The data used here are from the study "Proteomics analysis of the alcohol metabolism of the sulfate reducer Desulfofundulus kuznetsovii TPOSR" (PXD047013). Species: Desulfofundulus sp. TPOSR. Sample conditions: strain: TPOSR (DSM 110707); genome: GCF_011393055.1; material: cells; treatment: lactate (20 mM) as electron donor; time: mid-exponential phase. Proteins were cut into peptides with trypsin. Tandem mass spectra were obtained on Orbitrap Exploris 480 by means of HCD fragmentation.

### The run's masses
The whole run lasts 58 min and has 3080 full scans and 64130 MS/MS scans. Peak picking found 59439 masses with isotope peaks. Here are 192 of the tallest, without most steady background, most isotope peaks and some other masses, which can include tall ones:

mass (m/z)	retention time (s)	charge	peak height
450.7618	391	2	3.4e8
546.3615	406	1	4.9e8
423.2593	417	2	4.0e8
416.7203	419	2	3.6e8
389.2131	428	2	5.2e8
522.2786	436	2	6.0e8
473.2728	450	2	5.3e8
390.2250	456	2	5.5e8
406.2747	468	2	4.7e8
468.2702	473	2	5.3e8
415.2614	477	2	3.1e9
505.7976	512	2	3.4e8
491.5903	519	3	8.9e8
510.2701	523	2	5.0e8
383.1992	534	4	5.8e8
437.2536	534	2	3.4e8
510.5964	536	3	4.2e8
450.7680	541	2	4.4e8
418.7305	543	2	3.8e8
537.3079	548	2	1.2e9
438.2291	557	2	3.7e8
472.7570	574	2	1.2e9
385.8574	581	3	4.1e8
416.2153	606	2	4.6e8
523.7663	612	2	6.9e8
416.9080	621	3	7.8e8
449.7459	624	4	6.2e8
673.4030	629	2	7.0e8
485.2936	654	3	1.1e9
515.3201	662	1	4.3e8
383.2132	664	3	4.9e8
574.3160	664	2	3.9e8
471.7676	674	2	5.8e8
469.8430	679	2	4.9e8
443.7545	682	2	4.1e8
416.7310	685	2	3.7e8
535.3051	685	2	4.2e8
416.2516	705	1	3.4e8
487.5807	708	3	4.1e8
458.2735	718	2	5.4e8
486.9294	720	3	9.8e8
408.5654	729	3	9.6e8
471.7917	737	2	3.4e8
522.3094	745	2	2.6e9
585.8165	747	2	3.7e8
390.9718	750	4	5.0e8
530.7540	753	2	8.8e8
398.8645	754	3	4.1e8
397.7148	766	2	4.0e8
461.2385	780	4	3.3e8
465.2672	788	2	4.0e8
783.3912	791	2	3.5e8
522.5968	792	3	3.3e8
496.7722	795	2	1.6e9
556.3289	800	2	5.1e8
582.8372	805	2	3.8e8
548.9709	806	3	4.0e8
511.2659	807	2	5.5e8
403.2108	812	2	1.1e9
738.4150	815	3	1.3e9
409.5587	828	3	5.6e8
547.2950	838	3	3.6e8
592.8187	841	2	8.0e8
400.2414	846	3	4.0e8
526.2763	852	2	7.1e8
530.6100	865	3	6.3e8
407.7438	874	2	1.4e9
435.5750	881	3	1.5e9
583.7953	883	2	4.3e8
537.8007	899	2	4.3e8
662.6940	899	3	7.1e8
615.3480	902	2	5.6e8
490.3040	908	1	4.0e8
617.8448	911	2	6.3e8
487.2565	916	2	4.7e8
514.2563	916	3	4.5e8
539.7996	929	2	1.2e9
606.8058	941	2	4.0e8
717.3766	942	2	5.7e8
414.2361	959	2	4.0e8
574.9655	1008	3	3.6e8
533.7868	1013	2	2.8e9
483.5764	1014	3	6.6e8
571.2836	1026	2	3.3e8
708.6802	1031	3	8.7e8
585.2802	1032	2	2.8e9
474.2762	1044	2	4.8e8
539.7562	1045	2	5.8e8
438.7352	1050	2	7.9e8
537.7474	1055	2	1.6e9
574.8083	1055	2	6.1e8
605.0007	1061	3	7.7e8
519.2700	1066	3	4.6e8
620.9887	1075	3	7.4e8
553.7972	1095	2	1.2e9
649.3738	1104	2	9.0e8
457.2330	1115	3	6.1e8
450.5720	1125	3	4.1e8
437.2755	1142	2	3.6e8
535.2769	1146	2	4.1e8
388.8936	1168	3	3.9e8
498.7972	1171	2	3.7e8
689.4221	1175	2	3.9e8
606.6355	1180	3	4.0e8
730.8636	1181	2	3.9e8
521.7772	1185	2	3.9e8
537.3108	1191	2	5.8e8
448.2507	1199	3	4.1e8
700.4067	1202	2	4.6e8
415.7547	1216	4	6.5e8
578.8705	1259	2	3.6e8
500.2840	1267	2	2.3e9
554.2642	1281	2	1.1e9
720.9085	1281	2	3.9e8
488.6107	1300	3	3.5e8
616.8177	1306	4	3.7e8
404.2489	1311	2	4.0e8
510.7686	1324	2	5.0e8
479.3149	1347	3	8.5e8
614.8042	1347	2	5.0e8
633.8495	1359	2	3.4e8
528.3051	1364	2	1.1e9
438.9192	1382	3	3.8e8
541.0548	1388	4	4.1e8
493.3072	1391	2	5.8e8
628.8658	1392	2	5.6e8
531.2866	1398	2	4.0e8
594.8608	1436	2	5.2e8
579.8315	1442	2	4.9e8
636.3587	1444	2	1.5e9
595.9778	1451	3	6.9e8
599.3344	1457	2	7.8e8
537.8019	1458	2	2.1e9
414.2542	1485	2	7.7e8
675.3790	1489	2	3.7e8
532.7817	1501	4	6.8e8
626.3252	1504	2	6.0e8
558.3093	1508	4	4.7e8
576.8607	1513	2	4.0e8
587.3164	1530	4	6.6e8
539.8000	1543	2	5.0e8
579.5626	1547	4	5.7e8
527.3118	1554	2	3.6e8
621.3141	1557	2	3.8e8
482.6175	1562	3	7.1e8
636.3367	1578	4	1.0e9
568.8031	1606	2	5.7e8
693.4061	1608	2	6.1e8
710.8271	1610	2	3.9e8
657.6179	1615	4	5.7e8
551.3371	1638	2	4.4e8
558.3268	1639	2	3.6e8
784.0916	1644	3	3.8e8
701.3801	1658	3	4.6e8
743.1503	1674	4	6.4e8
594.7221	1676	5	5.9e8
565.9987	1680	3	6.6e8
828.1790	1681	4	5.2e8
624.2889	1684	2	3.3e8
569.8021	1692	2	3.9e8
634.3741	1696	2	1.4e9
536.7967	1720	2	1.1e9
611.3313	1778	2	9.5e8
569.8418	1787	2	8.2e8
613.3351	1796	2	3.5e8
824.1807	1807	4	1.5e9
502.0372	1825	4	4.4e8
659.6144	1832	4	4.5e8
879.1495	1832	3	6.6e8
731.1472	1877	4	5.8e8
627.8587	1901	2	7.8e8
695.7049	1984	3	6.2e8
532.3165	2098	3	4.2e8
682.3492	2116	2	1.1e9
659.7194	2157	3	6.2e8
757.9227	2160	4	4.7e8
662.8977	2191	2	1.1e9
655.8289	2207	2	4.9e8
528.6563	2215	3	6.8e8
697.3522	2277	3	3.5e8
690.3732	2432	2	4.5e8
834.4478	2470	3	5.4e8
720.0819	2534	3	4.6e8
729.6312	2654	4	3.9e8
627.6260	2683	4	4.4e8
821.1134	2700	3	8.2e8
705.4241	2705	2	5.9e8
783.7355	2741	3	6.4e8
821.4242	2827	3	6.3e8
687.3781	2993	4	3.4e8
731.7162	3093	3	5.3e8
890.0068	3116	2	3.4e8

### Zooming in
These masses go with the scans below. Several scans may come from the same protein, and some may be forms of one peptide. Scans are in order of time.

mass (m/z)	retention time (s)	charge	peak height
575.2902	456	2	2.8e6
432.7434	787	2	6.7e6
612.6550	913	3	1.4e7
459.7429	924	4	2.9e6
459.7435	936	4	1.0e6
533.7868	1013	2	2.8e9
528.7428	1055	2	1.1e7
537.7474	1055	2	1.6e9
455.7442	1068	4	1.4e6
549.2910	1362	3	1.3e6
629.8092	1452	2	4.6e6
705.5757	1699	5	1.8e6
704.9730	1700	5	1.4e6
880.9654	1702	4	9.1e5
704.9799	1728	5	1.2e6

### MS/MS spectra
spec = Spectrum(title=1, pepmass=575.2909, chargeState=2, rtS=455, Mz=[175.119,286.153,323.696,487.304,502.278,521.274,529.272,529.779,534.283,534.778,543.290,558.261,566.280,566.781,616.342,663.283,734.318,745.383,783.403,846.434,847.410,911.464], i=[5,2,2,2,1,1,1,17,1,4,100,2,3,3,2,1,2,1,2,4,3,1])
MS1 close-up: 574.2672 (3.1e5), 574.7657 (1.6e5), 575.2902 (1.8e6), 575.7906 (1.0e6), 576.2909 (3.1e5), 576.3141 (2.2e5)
Fragment ions:
175.119 y1
487.304 y4
616.342 y5
745.383 y6
846.434 y7
663.283 b5
734.318 b6
847.410 b7
286.153 y2-NH3
783.403 b7-CH4SO
911.464 b8-CH4SO
543.290 precursor-CH4SO++
566.280 precursor-H2O++
566.781 precursor-NH3++
Peptide matches:
* M[+15.9949]RTEEAIQR [0.99]
Source protein: Adenylylsulfate reductase subunit A (SAMN02745219_03058, A0A1M6L506, Desulfofundulus thermosubterraneus)

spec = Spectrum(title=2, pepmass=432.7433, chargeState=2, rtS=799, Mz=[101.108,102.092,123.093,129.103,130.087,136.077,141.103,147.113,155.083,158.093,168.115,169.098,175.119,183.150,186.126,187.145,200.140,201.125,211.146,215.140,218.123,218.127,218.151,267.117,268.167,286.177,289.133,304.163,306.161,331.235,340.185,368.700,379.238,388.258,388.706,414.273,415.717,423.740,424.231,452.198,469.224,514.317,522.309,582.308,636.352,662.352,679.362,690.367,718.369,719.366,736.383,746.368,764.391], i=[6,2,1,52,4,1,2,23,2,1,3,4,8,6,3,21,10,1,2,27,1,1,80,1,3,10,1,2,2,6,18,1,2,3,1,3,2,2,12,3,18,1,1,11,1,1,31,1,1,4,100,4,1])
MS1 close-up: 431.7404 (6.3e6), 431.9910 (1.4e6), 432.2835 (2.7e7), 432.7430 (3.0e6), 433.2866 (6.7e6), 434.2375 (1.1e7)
Fragment ions:
175.119 y1
306.161 y2
469.224 y3
582.308 y4
679.362 y5
340.185 y5++
736.383 y6
186.126 b2
690.367 b6
158.093 y1-NH3
289.133 y2-NH3
452.198 y3-NH3
168.115 b2-H2O
169.098 b2-NH3
379.238 b4-NH3
101.108 a1
423.740 precursor-H2O++
424.231 precursor-NH3++
155.083 int GP
183.150 int PI-CO
211.146 int PI
268.167 int GPI
136.077 immonium Y
Peptide matches:
* KGPIYMR [0.99]
Source protein: Adenylylsulfate reductase subunit A (SAMN02745219_03058, A0A1M6L506, Desulfofundulus thermosubterraneus)

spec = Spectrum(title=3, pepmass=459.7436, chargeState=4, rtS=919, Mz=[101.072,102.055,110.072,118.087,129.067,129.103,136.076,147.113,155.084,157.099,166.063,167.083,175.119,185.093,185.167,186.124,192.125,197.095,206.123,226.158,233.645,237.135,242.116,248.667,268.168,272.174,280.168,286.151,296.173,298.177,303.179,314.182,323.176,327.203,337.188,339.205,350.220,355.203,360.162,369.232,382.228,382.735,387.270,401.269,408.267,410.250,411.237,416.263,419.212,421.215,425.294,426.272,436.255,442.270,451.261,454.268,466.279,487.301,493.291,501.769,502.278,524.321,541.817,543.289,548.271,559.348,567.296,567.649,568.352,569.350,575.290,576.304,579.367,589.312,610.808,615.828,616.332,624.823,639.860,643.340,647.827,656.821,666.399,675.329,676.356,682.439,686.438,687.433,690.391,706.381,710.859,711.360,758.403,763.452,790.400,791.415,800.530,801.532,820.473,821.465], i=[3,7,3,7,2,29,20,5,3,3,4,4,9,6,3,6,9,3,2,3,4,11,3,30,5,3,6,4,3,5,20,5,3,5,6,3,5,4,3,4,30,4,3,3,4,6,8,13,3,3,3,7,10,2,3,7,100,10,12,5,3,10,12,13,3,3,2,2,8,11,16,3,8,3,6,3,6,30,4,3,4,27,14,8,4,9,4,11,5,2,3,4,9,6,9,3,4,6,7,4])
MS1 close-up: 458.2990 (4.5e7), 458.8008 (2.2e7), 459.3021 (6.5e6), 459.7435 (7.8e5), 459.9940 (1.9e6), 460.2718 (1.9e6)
Fragment ions:
175.119 y1
303.179 y2
416.263 y3
487.301 y4
501.769 y8++
575.290 y9++
656.821 y10++
790.400 y13++
129.067 b2
314.182 b4
411.237 b5
206.123 b5++
524.321 b6
610.808 b11++
675.329 b12++
710.859 b13++
286.151 y2-NH3
543.289 y9-CH4SO++
624.823 y10-CH4SO++
758.403 y13-CH4SO++
296.173 b4-H2O
101.072 a2
268.168 int GPI
102.055 immonium E
136.076 immonium Y
711.360 b13++ M+1
Peptide matches:
* AGKGPIYM[+15.9949]RTEEAIQR [0.99]
Source protein: Adenylylsulfate reductase subunit A (SAMN02745219_03058, A0A1M6L506, Desulfofundulus thermosubterraneus)

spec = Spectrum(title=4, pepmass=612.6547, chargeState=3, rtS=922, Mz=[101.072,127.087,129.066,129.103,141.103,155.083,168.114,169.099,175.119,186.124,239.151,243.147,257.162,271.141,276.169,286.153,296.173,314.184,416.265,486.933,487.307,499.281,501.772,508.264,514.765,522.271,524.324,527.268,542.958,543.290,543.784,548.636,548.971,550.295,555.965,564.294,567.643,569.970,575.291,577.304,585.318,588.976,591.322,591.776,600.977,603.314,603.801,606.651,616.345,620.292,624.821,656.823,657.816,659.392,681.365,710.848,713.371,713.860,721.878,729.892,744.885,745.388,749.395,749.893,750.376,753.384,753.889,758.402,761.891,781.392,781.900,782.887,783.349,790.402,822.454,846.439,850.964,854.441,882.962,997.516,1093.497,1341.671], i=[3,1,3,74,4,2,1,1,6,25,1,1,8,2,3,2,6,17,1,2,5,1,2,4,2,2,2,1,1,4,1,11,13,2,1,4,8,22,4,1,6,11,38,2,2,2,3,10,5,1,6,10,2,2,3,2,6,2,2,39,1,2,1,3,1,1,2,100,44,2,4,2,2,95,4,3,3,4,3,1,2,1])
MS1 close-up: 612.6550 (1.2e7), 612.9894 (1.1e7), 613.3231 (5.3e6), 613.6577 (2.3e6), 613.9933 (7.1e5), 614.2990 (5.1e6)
Same neutral mass as scan 3, in a different charge state and at about the same time. Shared peaks include that scan's b13++, y1, y3, y4, y8++, y9++, y10++ and y13++.
Fragment ions:
175.119 y1
416.265 y3
487.307 y4
616.345 y5
745.388 y6
846.439 y7
501.772 y8++
575.291 y9++
656.823 y10++
713.371 y11++
761.891 y12++
790.402 y13++
527.268 y13+++
854.441 y14++
569.970 y14+++
882.962 y15++
588.976 y15+++
129.066 b2
257.162 b3
314.184 b4
524.324 b6
710.848 b13++
286.153 y2-NH3
543.290 y9-CH4SO++
624.821 y10-CH4SO++
681.365 y11-CH4SO++
729.892 y12-CH4SO++
753.384 y12-NH3++
758.402 y13-CH4SO++
781.392 y13-H2O++
822.454 y14-CH4SO++
850.964 y15-CH4SO++
239.151 b3-H2O
296.173 b4-H2O
101.072 a2
591.322 precursor-CH4SO+++
606.651 precursor-H2O+++
243.147 int GKG
753.889 y12-NH3++ M+1
Peptide matches:
* AGKGPIYM[+15.9949]RTEEAIQR [0.99]
Source protein: Adenylylsulfate reductase subunit A (SAMN02745219_03058, A0A1M6L506, Desulfofundulus thermosubterraneus)

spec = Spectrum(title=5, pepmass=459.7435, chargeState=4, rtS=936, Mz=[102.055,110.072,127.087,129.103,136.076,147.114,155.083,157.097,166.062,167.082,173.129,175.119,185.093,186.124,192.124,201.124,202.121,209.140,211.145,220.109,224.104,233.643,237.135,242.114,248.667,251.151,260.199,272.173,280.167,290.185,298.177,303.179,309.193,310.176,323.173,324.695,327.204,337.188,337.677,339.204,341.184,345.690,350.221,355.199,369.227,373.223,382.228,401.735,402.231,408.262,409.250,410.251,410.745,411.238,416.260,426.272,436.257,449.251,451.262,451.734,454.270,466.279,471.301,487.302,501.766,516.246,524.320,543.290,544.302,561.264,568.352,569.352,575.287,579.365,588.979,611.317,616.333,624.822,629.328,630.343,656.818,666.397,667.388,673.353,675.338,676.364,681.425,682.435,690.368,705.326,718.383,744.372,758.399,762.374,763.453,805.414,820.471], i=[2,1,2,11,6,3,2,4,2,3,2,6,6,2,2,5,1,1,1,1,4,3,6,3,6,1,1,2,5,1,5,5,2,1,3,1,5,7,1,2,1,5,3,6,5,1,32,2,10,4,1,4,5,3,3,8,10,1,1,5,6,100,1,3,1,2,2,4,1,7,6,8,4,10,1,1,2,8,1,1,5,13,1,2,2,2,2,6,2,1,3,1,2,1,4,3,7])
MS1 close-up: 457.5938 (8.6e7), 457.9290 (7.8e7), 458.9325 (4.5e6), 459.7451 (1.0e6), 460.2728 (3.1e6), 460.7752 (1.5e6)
Same precursor as scan 3 and at about the same time. Shared peaks include that scan's b12++, y1, y2, y3, y4, y8++, y9++ and y10++.
Fragment ions:
175.119 y1
303.179 y2
416.260 y3
487.302 y4
616.333 y5
501.766 y8++
575.287 y9++
656.818 y10++
588.979 y15+++
411.238 b5
524.320 b6
675.338 b12++
543.290 y9-CH4SO++
624.822 y10-CH4SO++
758.399 b14-H2O++
102.055 immonium E
136.076 immonium Y
Peptide matches:
* AGKGPIYM[+15.9949]RTEEAIQR [0.90]
Source protein: Adenylylsulfate reductase subunit A (SAMN02745219_03058, A0A1M6L506, Desulfofundulus thermosubterraneus)

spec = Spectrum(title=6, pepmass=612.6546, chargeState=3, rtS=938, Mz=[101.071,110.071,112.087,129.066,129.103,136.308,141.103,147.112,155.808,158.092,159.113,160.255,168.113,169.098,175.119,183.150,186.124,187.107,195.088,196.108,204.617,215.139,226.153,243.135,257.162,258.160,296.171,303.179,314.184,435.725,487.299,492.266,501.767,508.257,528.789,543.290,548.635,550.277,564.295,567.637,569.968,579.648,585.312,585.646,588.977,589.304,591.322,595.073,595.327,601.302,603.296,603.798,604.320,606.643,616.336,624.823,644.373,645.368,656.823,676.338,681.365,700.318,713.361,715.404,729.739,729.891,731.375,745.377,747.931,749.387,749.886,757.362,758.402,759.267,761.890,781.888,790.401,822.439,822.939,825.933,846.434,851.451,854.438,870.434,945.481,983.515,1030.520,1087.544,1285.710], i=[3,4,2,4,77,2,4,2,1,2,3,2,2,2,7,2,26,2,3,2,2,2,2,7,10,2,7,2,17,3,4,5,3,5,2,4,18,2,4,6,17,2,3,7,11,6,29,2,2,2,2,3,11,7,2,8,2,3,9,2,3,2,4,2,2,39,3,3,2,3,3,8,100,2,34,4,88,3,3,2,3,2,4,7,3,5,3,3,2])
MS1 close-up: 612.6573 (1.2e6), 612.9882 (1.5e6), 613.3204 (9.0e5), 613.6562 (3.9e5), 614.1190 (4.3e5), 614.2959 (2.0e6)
The same precursor as scan 4 and at about the same time. Recurring here: that scan's y8++, y10++, y11++, y12++, y13++, y14++, y14+++ and y15+++.
Fragment ions:
175.119 y1
303.179 y2
487.299 y4
616.336 y5
745.377 y6
846.434 y7
501.767 y8++
656.823 y10++
713.361 y11++
761.890 y12++
790.401 y13++
854.438 y14++
569.968 y14+++
588.977 y15+++
129.066 b2
257.162 b3
314.184 b4
158.092 y1-NH3
624.823 y10-CH4SO++
681.365 y11-CH4SO++
729.891 y12-CH4SO++
758.402 y13-CH4SO++
781.888 y13-NH3++
296.171 b4-H2O
101.071 a2
591.322 precursor-CH4SO+++
606.643 precursor-H2O+++
112.087 immonium R-NH3
Peptide matches:
* AGKGPIYM[+15.9949]RTEEAIQR [0.99]
Source protein: Adenylylsulfate reductase subunit A (SAMN02745219_03058, A0A1M6L506, Desulfofundulus thermosubterraneus)

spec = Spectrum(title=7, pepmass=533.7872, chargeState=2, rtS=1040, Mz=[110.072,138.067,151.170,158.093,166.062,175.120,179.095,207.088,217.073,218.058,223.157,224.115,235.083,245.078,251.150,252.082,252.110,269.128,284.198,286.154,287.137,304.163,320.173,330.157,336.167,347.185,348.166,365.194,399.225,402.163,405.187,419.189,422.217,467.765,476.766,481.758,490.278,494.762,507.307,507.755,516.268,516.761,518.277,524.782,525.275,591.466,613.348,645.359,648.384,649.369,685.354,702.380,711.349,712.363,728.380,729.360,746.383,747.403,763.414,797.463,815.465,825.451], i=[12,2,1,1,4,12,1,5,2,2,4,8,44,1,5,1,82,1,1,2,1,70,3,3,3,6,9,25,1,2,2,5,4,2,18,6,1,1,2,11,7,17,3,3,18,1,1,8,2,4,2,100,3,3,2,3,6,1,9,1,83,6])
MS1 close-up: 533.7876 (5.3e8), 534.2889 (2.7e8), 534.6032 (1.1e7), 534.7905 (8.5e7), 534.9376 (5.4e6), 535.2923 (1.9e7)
Fragment ions:
175.120 y1
304.163 y2
419.189 y3
645.359 y5
702.380 y6
815.465 y7
476.766 y8++
252.110 b2
365.194 b3
422.217 b4
648.384 b6
763.414 b7
158.093 y1-NH3
286.154 y2-H2O
287.137 y2-NH3
402.163 y3-NH3
685.354 y6-NH3
467.765 y8-H2O++
235.083 b2-NH3
347.185 b3-H2O
348.166 b3-NH3
405.187 b4-NH3
518.277 b5-NH3
746.383 b7-NH3
224.115 a2
524.782 precursor-H2O++
525.275 precursor-NH3++
223.157 int HL-CO
245.078 int DE
251.150 int HL
284.198 int LGL
399.225 int GLID
110.072 immonium H
Peptide matches:
* NHLGLIDER [0.99]
Source protein: Adenylylsulfate reductase subunit A (SAMN02745219_03058, A0A1M6L506, Desulfofundulus thermosubterraneus)

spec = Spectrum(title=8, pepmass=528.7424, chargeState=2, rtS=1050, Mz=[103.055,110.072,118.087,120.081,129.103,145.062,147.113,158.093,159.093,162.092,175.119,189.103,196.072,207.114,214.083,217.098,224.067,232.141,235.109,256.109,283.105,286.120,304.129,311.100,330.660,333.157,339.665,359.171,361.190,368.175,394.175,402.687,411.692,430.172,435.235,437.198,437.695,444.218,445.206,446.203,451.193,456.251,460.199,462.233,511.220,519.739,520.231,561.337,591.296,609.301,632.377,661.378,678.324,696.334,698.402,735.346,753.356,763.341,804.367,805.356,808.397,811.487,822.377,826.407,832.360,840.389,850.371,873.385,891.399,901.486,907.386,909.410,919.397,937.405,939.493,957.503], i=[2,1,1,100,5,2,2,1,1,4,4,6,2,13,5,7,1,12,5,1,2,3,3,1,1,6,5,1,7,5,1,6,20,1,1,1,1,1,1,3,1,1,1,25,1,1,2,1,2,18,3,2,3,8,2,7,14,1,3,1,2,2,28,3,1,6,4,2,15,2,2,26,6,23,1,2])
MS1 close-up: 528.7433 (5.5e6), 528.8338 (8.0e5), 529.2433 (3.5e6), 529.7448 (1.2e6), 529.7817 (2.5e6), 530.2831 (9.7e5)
Fragment ions:
175.119 y1
232.141 y2
462.233 y4
609.301 y5
696.334 y6
753.356 y7
822.377 y8
411.692 y8++
909.410 y9
235.109 b2
304.129 b3
158.093 y1-NH3
444.218 y4-H2O
445.206 y4-NH3
591.296 y5-H2O
678.324 y6-H2O
339.665 y6-H2O++
735.346 y7-H2O
368.175 y7-H2O++
804.367 y8-H2O
805.356 y8-NH3
402.687 y8-H2O++
891.399 y9-H2O
446.203 y9-H2O++
217.098 b2-H2O
286.120 b3-H2O
430.172 b5-H2O
207.114 a2
519.739 precursor-H2O++
520.231 precursor-NH3++
145.062 int GS
196.072 int SS[-18.0106]G-H2O
214.083 int SS[-18.0106]G
120.081 immonium F
Peptide matches:
* FSS[-18.0106]GSFTEGR [0.90]
Source protein: Adenylylsulfate reductase subunit A (SAMN02745219_03058, A0A1M6L506, Desulfofundulus thermosubterraneus)

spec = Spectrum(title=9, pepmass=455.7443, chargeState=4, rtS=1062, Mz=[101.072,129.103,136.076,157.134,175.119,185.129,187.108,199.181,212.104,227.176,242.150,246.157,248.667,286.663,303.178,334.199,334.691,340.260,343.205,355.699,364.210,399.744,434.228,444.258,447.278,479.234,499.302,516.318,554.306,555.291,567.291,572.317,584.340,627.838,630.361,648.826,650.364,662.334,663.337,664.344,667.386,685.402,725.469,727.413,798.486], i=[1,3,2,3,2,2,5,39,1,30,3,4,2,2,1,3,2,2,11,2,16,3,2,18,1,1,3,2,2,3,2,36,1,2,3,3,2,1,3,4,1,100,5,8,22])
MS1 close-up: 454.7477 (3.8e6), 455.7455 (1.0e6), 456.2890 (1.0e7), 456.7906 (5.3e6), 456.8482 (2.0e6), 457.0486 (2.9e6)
Against scan 6, the neutral mass is about 15.99 Da lighter. Shared peaks include scan 6's y1 and y2. Shifted by that mass, divided by the ion's charge: that scan's y10++ to 648.826.
Fragment ions:
175.119 y1
303.178 y2
567.291 y9++
648.826 y10++
101.072 a2
136.076 immonium Y
Peptide matches:
* AGKGPIYMRTEEAIQR [0.90]
Source protein: Adenylylsulfate reductase subunit A (SAMN02745219_03058, A0A1M6L506, Desulfofundulus thermosubterraneus)

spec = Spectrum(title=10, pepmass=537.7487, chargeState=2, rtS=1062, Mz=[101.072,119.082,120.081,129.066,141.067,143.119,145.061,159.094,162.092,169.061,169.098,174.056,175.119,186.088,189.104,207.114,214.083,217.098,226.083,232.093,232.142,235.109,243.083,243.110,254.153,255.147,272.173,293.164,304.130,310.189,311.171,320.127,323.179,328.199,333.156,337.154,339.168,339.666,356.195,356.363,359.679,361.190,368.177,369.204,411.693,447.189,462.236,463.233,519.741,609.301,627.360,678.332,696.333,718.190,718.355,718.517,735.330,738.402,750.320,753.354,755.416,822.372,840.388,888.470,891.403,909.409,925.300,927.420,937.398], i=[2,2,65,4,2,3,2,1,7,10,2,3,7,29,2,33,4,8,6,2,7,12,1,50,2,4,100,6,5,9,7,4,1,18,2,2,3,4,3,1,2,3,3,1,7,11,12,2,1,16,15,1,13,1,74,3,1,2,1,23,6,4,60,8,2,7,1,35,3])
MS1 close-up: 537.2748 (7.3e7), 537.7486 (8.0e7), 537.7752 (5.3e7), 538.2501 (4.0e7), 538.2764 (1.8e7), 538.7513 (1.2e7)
Relative to scan 8, the neutral mass is about 18.01 Da heavier. Shared peaks include scan 8's b2, y1, y2, y4, y5, y6 and y7. Shifted by that mass: that scan's y8 to 840.388, y9 to 927.420.
Fragment ions:
175.119 y1
232.142 y2
361.190 y3
462.236 y4
609.301 y5
696.333 y6
753.354 y7
840.388 y8
927.420 y9
235.109 b2
678.332 y6-H2O
339.666 y6-H2O++
368.177 y7-H2O++
822.372 y8-H2O
411.693 y8-H2O++
909.409 y9-H2O
217.098 b2-H2O
304.130 b3-H2O
207.114 a2
145.061 int SG
214.083 int SSG-H2O
232.093 int SSG
120.081 immonium F
Peptide matches:
* FSSGSFTEGR [0.99]
Source protein: Adenylylsulfate reductase subunit A (SAMN02745219_03058, A0A1M6L506, Desulfofundulus thermosubterraneus)

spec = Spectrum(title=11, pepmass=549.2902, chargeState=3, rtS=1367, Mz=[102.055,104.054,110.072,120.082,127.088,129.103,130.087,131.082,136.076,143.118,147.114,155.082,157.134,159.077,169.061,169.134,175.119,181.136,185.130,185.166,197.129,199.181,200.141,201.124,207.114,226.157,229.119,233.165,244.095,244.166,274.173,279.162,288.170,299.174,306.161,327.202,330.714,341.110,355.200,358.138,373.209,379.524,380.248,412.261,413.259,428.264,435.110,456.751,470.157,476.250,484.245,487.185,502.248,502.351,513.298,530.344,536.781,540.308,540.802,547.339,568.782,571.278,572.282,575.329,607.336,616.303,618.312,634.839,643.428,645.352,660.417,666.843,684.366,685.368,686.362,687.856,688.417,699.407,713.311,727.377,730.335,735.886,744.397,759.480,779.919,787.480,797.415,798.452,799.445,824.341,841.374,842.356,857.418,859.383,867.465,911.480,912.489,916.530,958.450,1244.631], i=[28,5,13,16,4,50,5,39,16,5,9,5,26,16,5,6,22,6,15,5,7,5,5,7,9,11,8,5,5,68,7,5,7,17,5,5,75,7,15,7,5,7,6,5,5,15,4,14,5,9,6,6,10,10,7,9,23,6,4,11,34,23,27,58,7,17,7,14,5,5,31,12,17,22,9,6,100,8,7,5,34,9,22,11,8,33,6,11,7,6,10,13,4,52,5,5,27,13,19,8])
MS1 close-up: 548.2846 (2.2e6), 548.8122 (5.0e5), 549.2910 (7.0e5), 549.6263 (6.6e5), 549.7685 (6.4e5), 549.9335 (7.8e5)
Fragment ions:
147.114 y1
244.166 y2
373.209 y3
502.248 y4
616.303 y5
730.335 y6
859.383 y7
958.450 y8
687.856 y11++
744.397 y12++
779.919 y13++
159.077 b2
428.264 b4
575.329 b5
288.170 b5++
688.417 b6
787.480 b7
916.530 b8
129.103 y1-H2O
130.087 y1-NH3
226.157 y2-H2O
355.200 y3-H2O
484.245 y4-H2O
713.311 y6-NH3
841.374 y7-H2O
842.356 y7-NH3
735.886 y12-NH3++
279.162 b5-H2O++
131.082 a2
547.339 a5
660.417 a6
157.134 int AI-CO
185.130 int AI
201.124 int VE-CO
229.119 int VE
244.095 int EN
358.138 int ENN
530.344 int IRFI
102.055 immonium E
120.082 immonium F
Peptide matches:
* SAIRFIVENNEEPK [0.99]
Source protein: Adenylylsulfate reductase subunit A (SAMN02745219_03058, A0A1M6L506, Desulfofundulus thermosubterraneus)

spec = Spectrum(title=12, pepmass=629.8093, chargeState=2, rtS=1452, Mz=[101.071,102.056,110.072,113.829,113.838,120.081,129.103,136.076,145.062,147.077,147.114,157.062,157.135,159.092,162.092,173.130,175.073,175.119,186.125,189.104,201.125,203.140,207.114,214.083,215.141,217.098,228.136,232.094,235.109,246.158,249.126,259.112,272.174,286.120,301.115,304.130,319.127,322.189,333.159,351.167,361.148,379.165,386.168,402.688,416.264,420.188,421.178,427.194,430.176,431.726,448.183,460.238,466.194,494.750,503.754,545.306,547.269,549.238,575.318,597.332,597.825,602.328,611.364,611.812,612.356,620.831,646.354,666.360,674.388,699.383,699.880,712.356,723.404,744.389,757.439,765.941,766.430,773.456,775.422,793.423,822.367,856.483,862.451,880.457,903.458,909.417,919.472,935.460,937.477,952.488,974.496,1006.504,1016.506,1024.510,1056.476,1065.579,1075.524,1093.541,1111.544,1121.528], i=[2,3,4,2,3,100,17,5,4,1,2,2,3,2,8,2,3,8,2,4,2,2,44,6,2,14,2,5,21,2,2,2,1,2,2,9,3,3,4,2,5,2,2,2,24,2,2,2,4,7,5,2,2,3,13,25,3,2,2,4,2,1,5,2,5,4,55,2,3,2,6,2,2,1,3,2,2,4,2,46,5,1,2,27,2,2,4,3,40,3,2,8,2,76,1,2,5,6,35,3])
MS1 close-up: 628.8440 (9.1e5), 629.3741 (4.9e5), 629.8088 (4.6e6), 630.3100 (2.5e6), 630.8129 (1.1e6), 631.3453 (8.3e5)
Relative to scan 10, this peptide measures about 184.12 Da heavier. The peaks in common include scan 10's b2. Shifted by that mass: scan 10's y2 to 416.264 (y4 here), y3 to 545.306 (y5 here), y4 to 646.354 (y6 here), y5 to 793.423 (y7 here), y6 to 880.457 (y8 here).
Fragment ions:
203.140 y2
416.264 y4
545.306 y5
646.354 y6
793.423 y7
880.457 y8
937.477 y9
1024.510 y10
1111.544 y11
235.109 b2
379.165 b4
466.194 b5
1056.476 b10
862.451 y8-H2O
431.726 y8-H2O++
919.472 y9-H2O
460.238 y9-H2O++
1006.504 y10-H2O
503.754 y10-H2O++
1093.541 y11-H2O
547.269 y11-H2O++
217.098 b2-H2O
304.130 b3-H2O
361.148 b4-H2O
448.183 b5-H2O
207.114 a2
351.167 a4
145.062 int SG
147.077 int SS-CO
157.062 int SS-H2O
175.073 int SS
214.083 int SSG-H2O
232.094 int SSG
249.126 int FT
319.127 int SSGS
102.056 immonium E
120.081 immonium F
Peptide matches:
* FSSGSFTEGRIA [0.99]
Source protein: Adenylylsulfate reductase subunit A (SAMN02745219_03058, A0A1M6L506, Desulfofundulus thermosubterraneus)

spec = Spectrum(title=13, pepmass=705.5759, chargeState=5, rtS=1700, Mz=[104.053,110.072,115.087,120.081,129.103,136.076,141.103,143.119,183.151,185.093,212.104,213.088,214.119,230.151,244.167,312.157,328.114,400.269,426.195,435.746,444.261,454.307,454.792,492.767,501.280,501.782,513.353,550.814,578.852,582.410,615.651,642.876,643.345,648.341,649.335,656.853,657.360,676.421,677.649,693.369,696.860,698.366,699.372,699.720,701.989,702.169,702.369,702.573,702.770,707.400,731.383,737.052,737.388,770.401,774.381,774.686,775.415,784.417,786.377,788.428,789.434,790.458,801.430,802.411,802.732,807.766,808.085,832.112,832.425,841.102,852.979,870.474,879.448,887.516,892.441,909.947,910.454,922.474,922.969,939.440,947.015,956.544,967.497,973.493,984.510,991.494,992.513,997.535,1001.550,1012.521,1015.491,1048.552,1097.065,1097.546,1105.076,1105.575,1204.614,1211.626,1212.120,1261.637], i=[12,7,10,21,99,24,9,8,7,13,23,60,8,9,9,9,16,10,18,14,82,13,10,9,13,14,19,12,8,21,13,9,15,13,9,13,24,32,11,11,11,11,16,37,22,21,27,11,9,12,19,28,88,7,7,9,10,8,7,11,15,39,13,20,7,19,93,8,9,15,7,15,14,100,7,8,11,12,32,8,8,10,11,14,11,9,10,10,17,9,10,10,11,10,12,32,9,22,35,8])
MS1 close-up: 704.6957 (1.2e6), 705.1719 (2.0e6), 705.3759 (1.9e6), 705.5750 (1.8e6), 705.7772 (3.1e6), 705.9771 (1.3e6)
Fragment ions:
244.167 y2
400.269 y3
513.353 y4
676.421 y5
790.458 y6
887.516 y7
444.261 y7++
1001.550 y8
501.280 y8++
550.814 y9++
656.853 y11++
1048.552 b18++
699.372 b18+++
1212.120 b21++
1261.637 b22++
879.448 b23+++
129.103 y1-H2O
870.474 y7-NH3
435.746 y7-NH3++
984.510 y8-NH3
492.767 y8-NH3++
648.341 y11-NH3++
1097.065 b19-H2O++
1097.546 b19-NH3++
312.157 int PDV
328.114 int DPD
104.053 immonium M
120.081 immonium F
136.076 immonium Y
501.782 y8++ M+1
657.360 y11++ M+1
Peptide matches:
* ARVLKPLDTFEQYKGM[+15.9949]TTDPDVNPNYIRPK via the M+1 peak [0.45]
* ARVLKP[+15.9949]LDTFEQYKGMTTDPDVNPNYIRPK via the M+1 peak [0.45]
Source protein: Adenylylsulfate reductase subunit A (SAMN02745219_03058, A0A1M6L506, Desulfofundulus thermosubterraneus)

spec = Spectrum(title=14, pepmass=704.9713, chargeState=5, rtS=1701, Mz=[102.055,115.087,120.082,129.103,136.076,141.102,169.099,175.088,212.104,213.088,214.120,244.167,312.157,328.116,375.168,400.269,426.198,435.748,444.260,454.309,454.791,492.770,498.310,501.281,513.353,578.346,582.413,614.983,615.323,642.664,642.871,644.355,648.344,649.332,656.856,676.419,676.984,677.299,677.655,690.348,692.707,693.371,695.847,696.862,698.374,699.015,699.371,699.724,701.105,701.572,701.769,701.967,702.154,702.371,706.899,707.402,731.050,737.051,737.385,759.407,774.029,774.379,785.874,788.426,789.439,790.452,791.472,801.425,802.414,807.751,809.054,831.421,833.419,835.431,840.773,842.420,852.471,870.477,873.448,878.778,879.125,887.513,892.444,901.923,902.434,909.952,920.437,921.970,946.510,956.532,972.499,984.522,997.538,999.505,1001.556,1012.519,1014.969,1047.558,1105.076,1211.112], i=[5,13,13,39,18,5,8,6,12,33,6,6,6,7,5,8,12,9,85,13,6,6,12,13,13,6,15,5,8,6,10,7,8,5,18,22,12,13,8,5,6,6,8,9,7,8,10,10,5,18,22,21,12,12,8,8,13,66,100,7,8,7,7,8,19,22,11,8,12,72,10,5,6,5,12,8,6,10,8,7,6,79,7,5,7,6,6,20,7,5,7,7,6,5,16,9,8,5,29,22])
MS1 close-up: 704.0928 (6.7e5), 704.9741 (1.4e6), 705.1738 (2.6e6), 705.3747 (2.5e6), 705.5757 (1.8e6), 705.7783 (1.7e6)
Fragment ions:
244.167 y2
400.269 y3
513.353 y4
676.419 y5
790.452 y6
887.513 y7
444.260 y7++
1001.556 y8
501.281 y8++
656.856 y11++
649.332 y17+++
454.309 b4
582.413 b5
578.346 b10++
642.871 b11++
706.899 b12++
788.426 b13++
852.471 b14++
946.510 b16++
1047.558 b18++
1105.076 b19++
737.051 b19+++
1211.112 b21++
807.751 b21+++
840.773 b22+++
878.778 b23+++
129.103 y1-H2O
870.477 y7-NH3
435.748 y7-NH3++
984.522 y8-NH3
492.770 y8-NH3++
648.344 y11-NH3++
701.572 precursor-NH3^5
212.104 int NP
213.088 int DP
214.120 int VN
312.157 int PDV
328.116 int DPD
375.168 int PNY
426.198 int PDVN
644.355 int PNYIR
102.055 immonium E
120.082 immonium F
136.076 immonium Y
701.769 precursor-NH3^5 M+1
701.967 precursor-NH3^5 M+2
707.402 b12++ M+1
737.385 b19+++ M+1
Peptide matches:
* AR[+14.0157]VLKPLDTFEQYKGMTTDPDVNPNYIRPK [0.75]
* ARVLK[+14.0157]PLDTFEQYKGMTTDPDVNPNYIRPK [0.10]
Source protein: Adenylylsulfate reductase subunit A (SAMN02745219_03058, A0A1M6L506, Desulfofundulus thermosubterraneus)

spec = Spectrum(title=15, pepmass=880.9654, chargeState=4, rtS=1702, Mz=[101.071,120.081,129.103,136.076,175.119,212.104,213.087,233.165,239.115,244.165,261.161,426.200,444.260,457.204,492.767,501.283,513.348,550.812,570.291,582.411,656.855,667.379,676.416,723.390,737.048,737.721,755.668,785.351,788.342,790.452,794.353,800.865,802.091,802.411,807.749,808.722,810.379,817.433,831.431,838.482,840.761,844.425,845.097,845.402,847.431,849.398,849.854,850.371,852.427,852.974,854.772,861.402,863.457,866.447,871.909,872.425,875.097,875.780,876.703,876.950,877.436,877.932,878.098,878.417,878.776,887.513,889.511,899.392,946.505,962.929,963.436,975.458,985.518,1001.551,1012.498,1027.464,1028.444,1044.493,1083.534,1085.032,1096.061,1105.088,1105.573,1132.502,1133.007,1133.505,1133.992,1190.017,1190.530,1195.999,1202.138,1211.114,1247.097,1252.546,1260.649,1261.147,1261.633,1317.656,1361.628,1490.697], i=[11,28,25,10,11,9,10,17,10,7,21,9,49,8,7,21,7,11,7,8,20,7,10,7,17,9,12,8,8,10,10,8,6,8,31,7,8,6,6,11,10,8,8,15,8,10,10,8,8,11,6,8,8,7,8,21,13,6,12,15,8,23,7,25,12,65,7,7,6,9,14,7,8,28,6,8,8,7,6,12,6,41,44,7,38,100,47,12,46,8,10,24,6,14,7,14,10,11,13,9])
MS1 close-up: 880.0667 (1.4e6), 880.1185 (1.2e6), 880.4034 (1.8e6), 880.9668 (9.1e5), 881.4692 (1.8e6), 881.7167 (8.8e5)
Fragment ions:
244.165 y2
513.348 y4
676.416 y5
790.452 y6
887.513 y7
444.260 y7++
1001.551 y8
501.283 y8++
550.812 y9++
656.855 y11++
582.411 b5
946.505 b16++
1105.088 b19++
737.048 b19+++
1211.114 b21++
807.749 b21+++
1260.649 b22++
840.761 b22+++
1317.656 b23++
878.776 b23+++
129.103 y1-H2O
492.767 y8-NH3++
872.425 y15-NH3++
1096.061 b19-H2O++
876.703 precursor-NH3++++
426.200 int PDVN
101.071 immonium Q
120.081 immonium F
136.076 immonium Y
876.950 precursor-NH3++++ M+1
1261.147 b22++ M+1
Peptide matches:
* AR[+14.0157]VLKPLDTFEQYKGMTTDPDVNPNYIRPK [0.15]
* ARVLK[+14.0157]PLDTFEQYKGMTTDPDVNPNYIRPK [0.15]
Source protein: Adenylylsulfate reductase subunit A (SAMN02745219_03058, A0A1M6L506, Desulfofundulus thermosubterraneus), if the peptide is right

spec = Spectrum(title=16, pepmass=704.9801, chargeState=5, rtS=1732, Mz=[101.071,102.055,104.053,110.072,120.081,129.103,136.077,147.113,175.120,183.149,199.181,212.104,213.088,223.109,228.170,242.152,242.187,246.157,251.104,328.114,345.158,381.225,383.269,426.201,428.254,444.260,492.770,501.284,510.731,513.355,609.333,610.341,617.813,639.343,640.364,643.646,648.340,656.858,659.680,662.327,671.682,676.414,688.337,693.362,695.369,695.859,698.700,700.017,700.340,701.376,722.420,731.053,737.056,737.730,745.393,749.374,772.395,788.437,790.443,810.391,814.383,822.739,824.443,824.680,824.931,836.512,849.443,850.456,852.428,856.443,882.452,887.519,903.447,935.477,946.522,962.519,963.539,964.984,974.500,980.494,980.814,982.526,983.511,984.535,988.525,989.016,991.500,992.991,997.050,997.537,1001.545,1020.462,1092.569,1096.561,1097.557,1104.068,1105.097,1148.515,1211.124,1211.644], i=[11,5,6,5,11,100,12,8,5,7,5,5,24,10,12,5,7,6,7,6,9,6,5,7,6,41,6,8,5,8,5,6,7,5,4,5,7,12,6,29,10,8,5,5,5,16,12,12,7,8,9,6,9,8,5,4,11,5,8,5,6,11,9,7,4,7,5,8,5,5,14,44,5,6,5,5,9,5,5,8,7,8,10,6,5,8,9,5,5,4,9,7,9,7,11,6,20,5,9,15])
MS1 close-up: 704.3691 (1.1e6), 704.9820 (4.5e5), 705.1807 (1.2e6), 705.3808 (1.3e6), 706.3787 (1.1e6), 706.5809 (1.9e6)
Fragment ions:
147.113 y1
513.355 y4
676.414 y5
790.443 y6
887.519 y7
444.260 y7++
1001.545 y8
501.284 y8++
656.858 y11++
788.437 b13++
946.522 b16++
997.050 b17++
698.700 b18+++
1105.097 b19++
737.056 b19+++
1211.124 b21++
129.103 y1-H2O
984.535 y8-NH3
492.770 y8-NH3++
648.340 y11-NH3++
964.984 y17-NH3++
988.525 b17-NH3++
1096.561 b19-NH3++
701.376 precursor-H2O^5
328.114 int DPD
426.201 int PDVN
101.071 immonium Q
102.055 immonium E
104.053 immonium M
120.081 immonium F
136.077 immonium Y
Peptide matches:
* ARVLKPLD[+14.0157]TFEQYKGMTTDPDVNPNYIRPK [0.15]
* ARVLKPLDTFE[+14.0157]QYKGMTTDPDVNPNYIRPK [0.05]
* AR[+14.0157]VLKPLDTFEQYKGMTTDPDVNPNYIRPK [0.05]
* ARVLK[+14.0157]PLDTFEQYKGMTTDPDVNPNYIRPK [0.05]
Source protein: Adenylylsulfate reductase subunit A (SAMN02745219_03058, A0A1M6L506, Desulfofundulus thermosubterraneus), if the peptide is right

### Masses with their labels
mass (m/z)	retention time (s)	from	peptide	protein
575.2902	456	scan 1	M[+15.9949]RTEEAIQR	Adenylylsulfate reductase subunit A (A0A1M6L506)
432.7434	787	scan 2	KGPIYMR	Adenylylsulfate reductase subunit A (A0A1M6L506)
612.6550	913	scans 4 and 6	AGKGPIYM[+15.9949]RTEEAIQR	Adenylylsulfate reductase subunit A (A0A1M6L506)
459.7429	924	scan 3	AGKGPIYM[+15.9949]RTEEAIQR	Adenylylsulfate reductase subunit A (A0A1M6L506)
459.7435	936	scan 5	AGKGPIYM[+15.9949]RTEEAIQR	Adenylylsulfate reductase subunit A (A0A1M6L506)
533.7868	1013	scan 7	NHLGLIDER	Adenylylsulfate reductase subunit A (A0A1M6L506)
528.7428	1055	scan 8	FSS[-18.0106]GSFTEGR	Adenylylsulfate reductase subunit A (A0A1M6L506)
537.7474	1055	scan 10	FSSGSFTEGR	Adenylylsulfate reductase subunit A (A0A1M6L506)
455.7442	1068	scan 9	AGKGPIYMRTEEAIQR	Adenylylsulfate reductase subunit A (A0A1M6L506)
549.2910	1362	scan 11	SAIRFIVENNEEPK	Adenylylsulfate reductase subunit A (A0A1M6L506)
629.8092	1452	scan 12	FSSGSFTEGRIA	Adenylylsulfate reductase subunit A (A0A1M6L506)
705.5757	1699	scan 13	ARVLKPLDTFEQYKGM[+15.9949]TTDPDVNPNYIRPK via the M+1 peak (site uncertain)	Adenylylsulfate reductase subunit A (A0A1M6L506)
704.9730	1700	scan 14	AR[+14.0157]VLKPLDTFEQYKGMTTDPDVNPNYIRPK (site uncertain)	Adenylylsulfate reductase subunit A (A0A1M6L506)
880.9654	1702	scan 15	AR[+14.0157]VLKPLDTFEQYKGMTTDPDVNPNYIRPK (only a guess)	Adenylylsulfate reductase subunit A (A0A1M6L506), if the peptide is right
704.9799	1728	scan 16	ARVLKPLD[+14.0157]TFEQYKGMTTDPDVNPNYIRPK (only a guess)	Adenylylsulfate reductase subunit A (A0A1M6L506), if the peptide is right

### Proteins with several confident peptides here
- Scans 1, 2, 3, 4, 5, 6, 7, 8, 9, 10, 11, 12, 13 and 14: 8 peptides of Adenylylsulfate reductase subunit A (SAMN02745219_03058, A0A1M6L506, Desulfofundulus thermosubterraneus). These scans cover residues 303-327, 435-446, 449-462 and 473-502 of its 627 residues. Scans 15 and 16 may belong here too.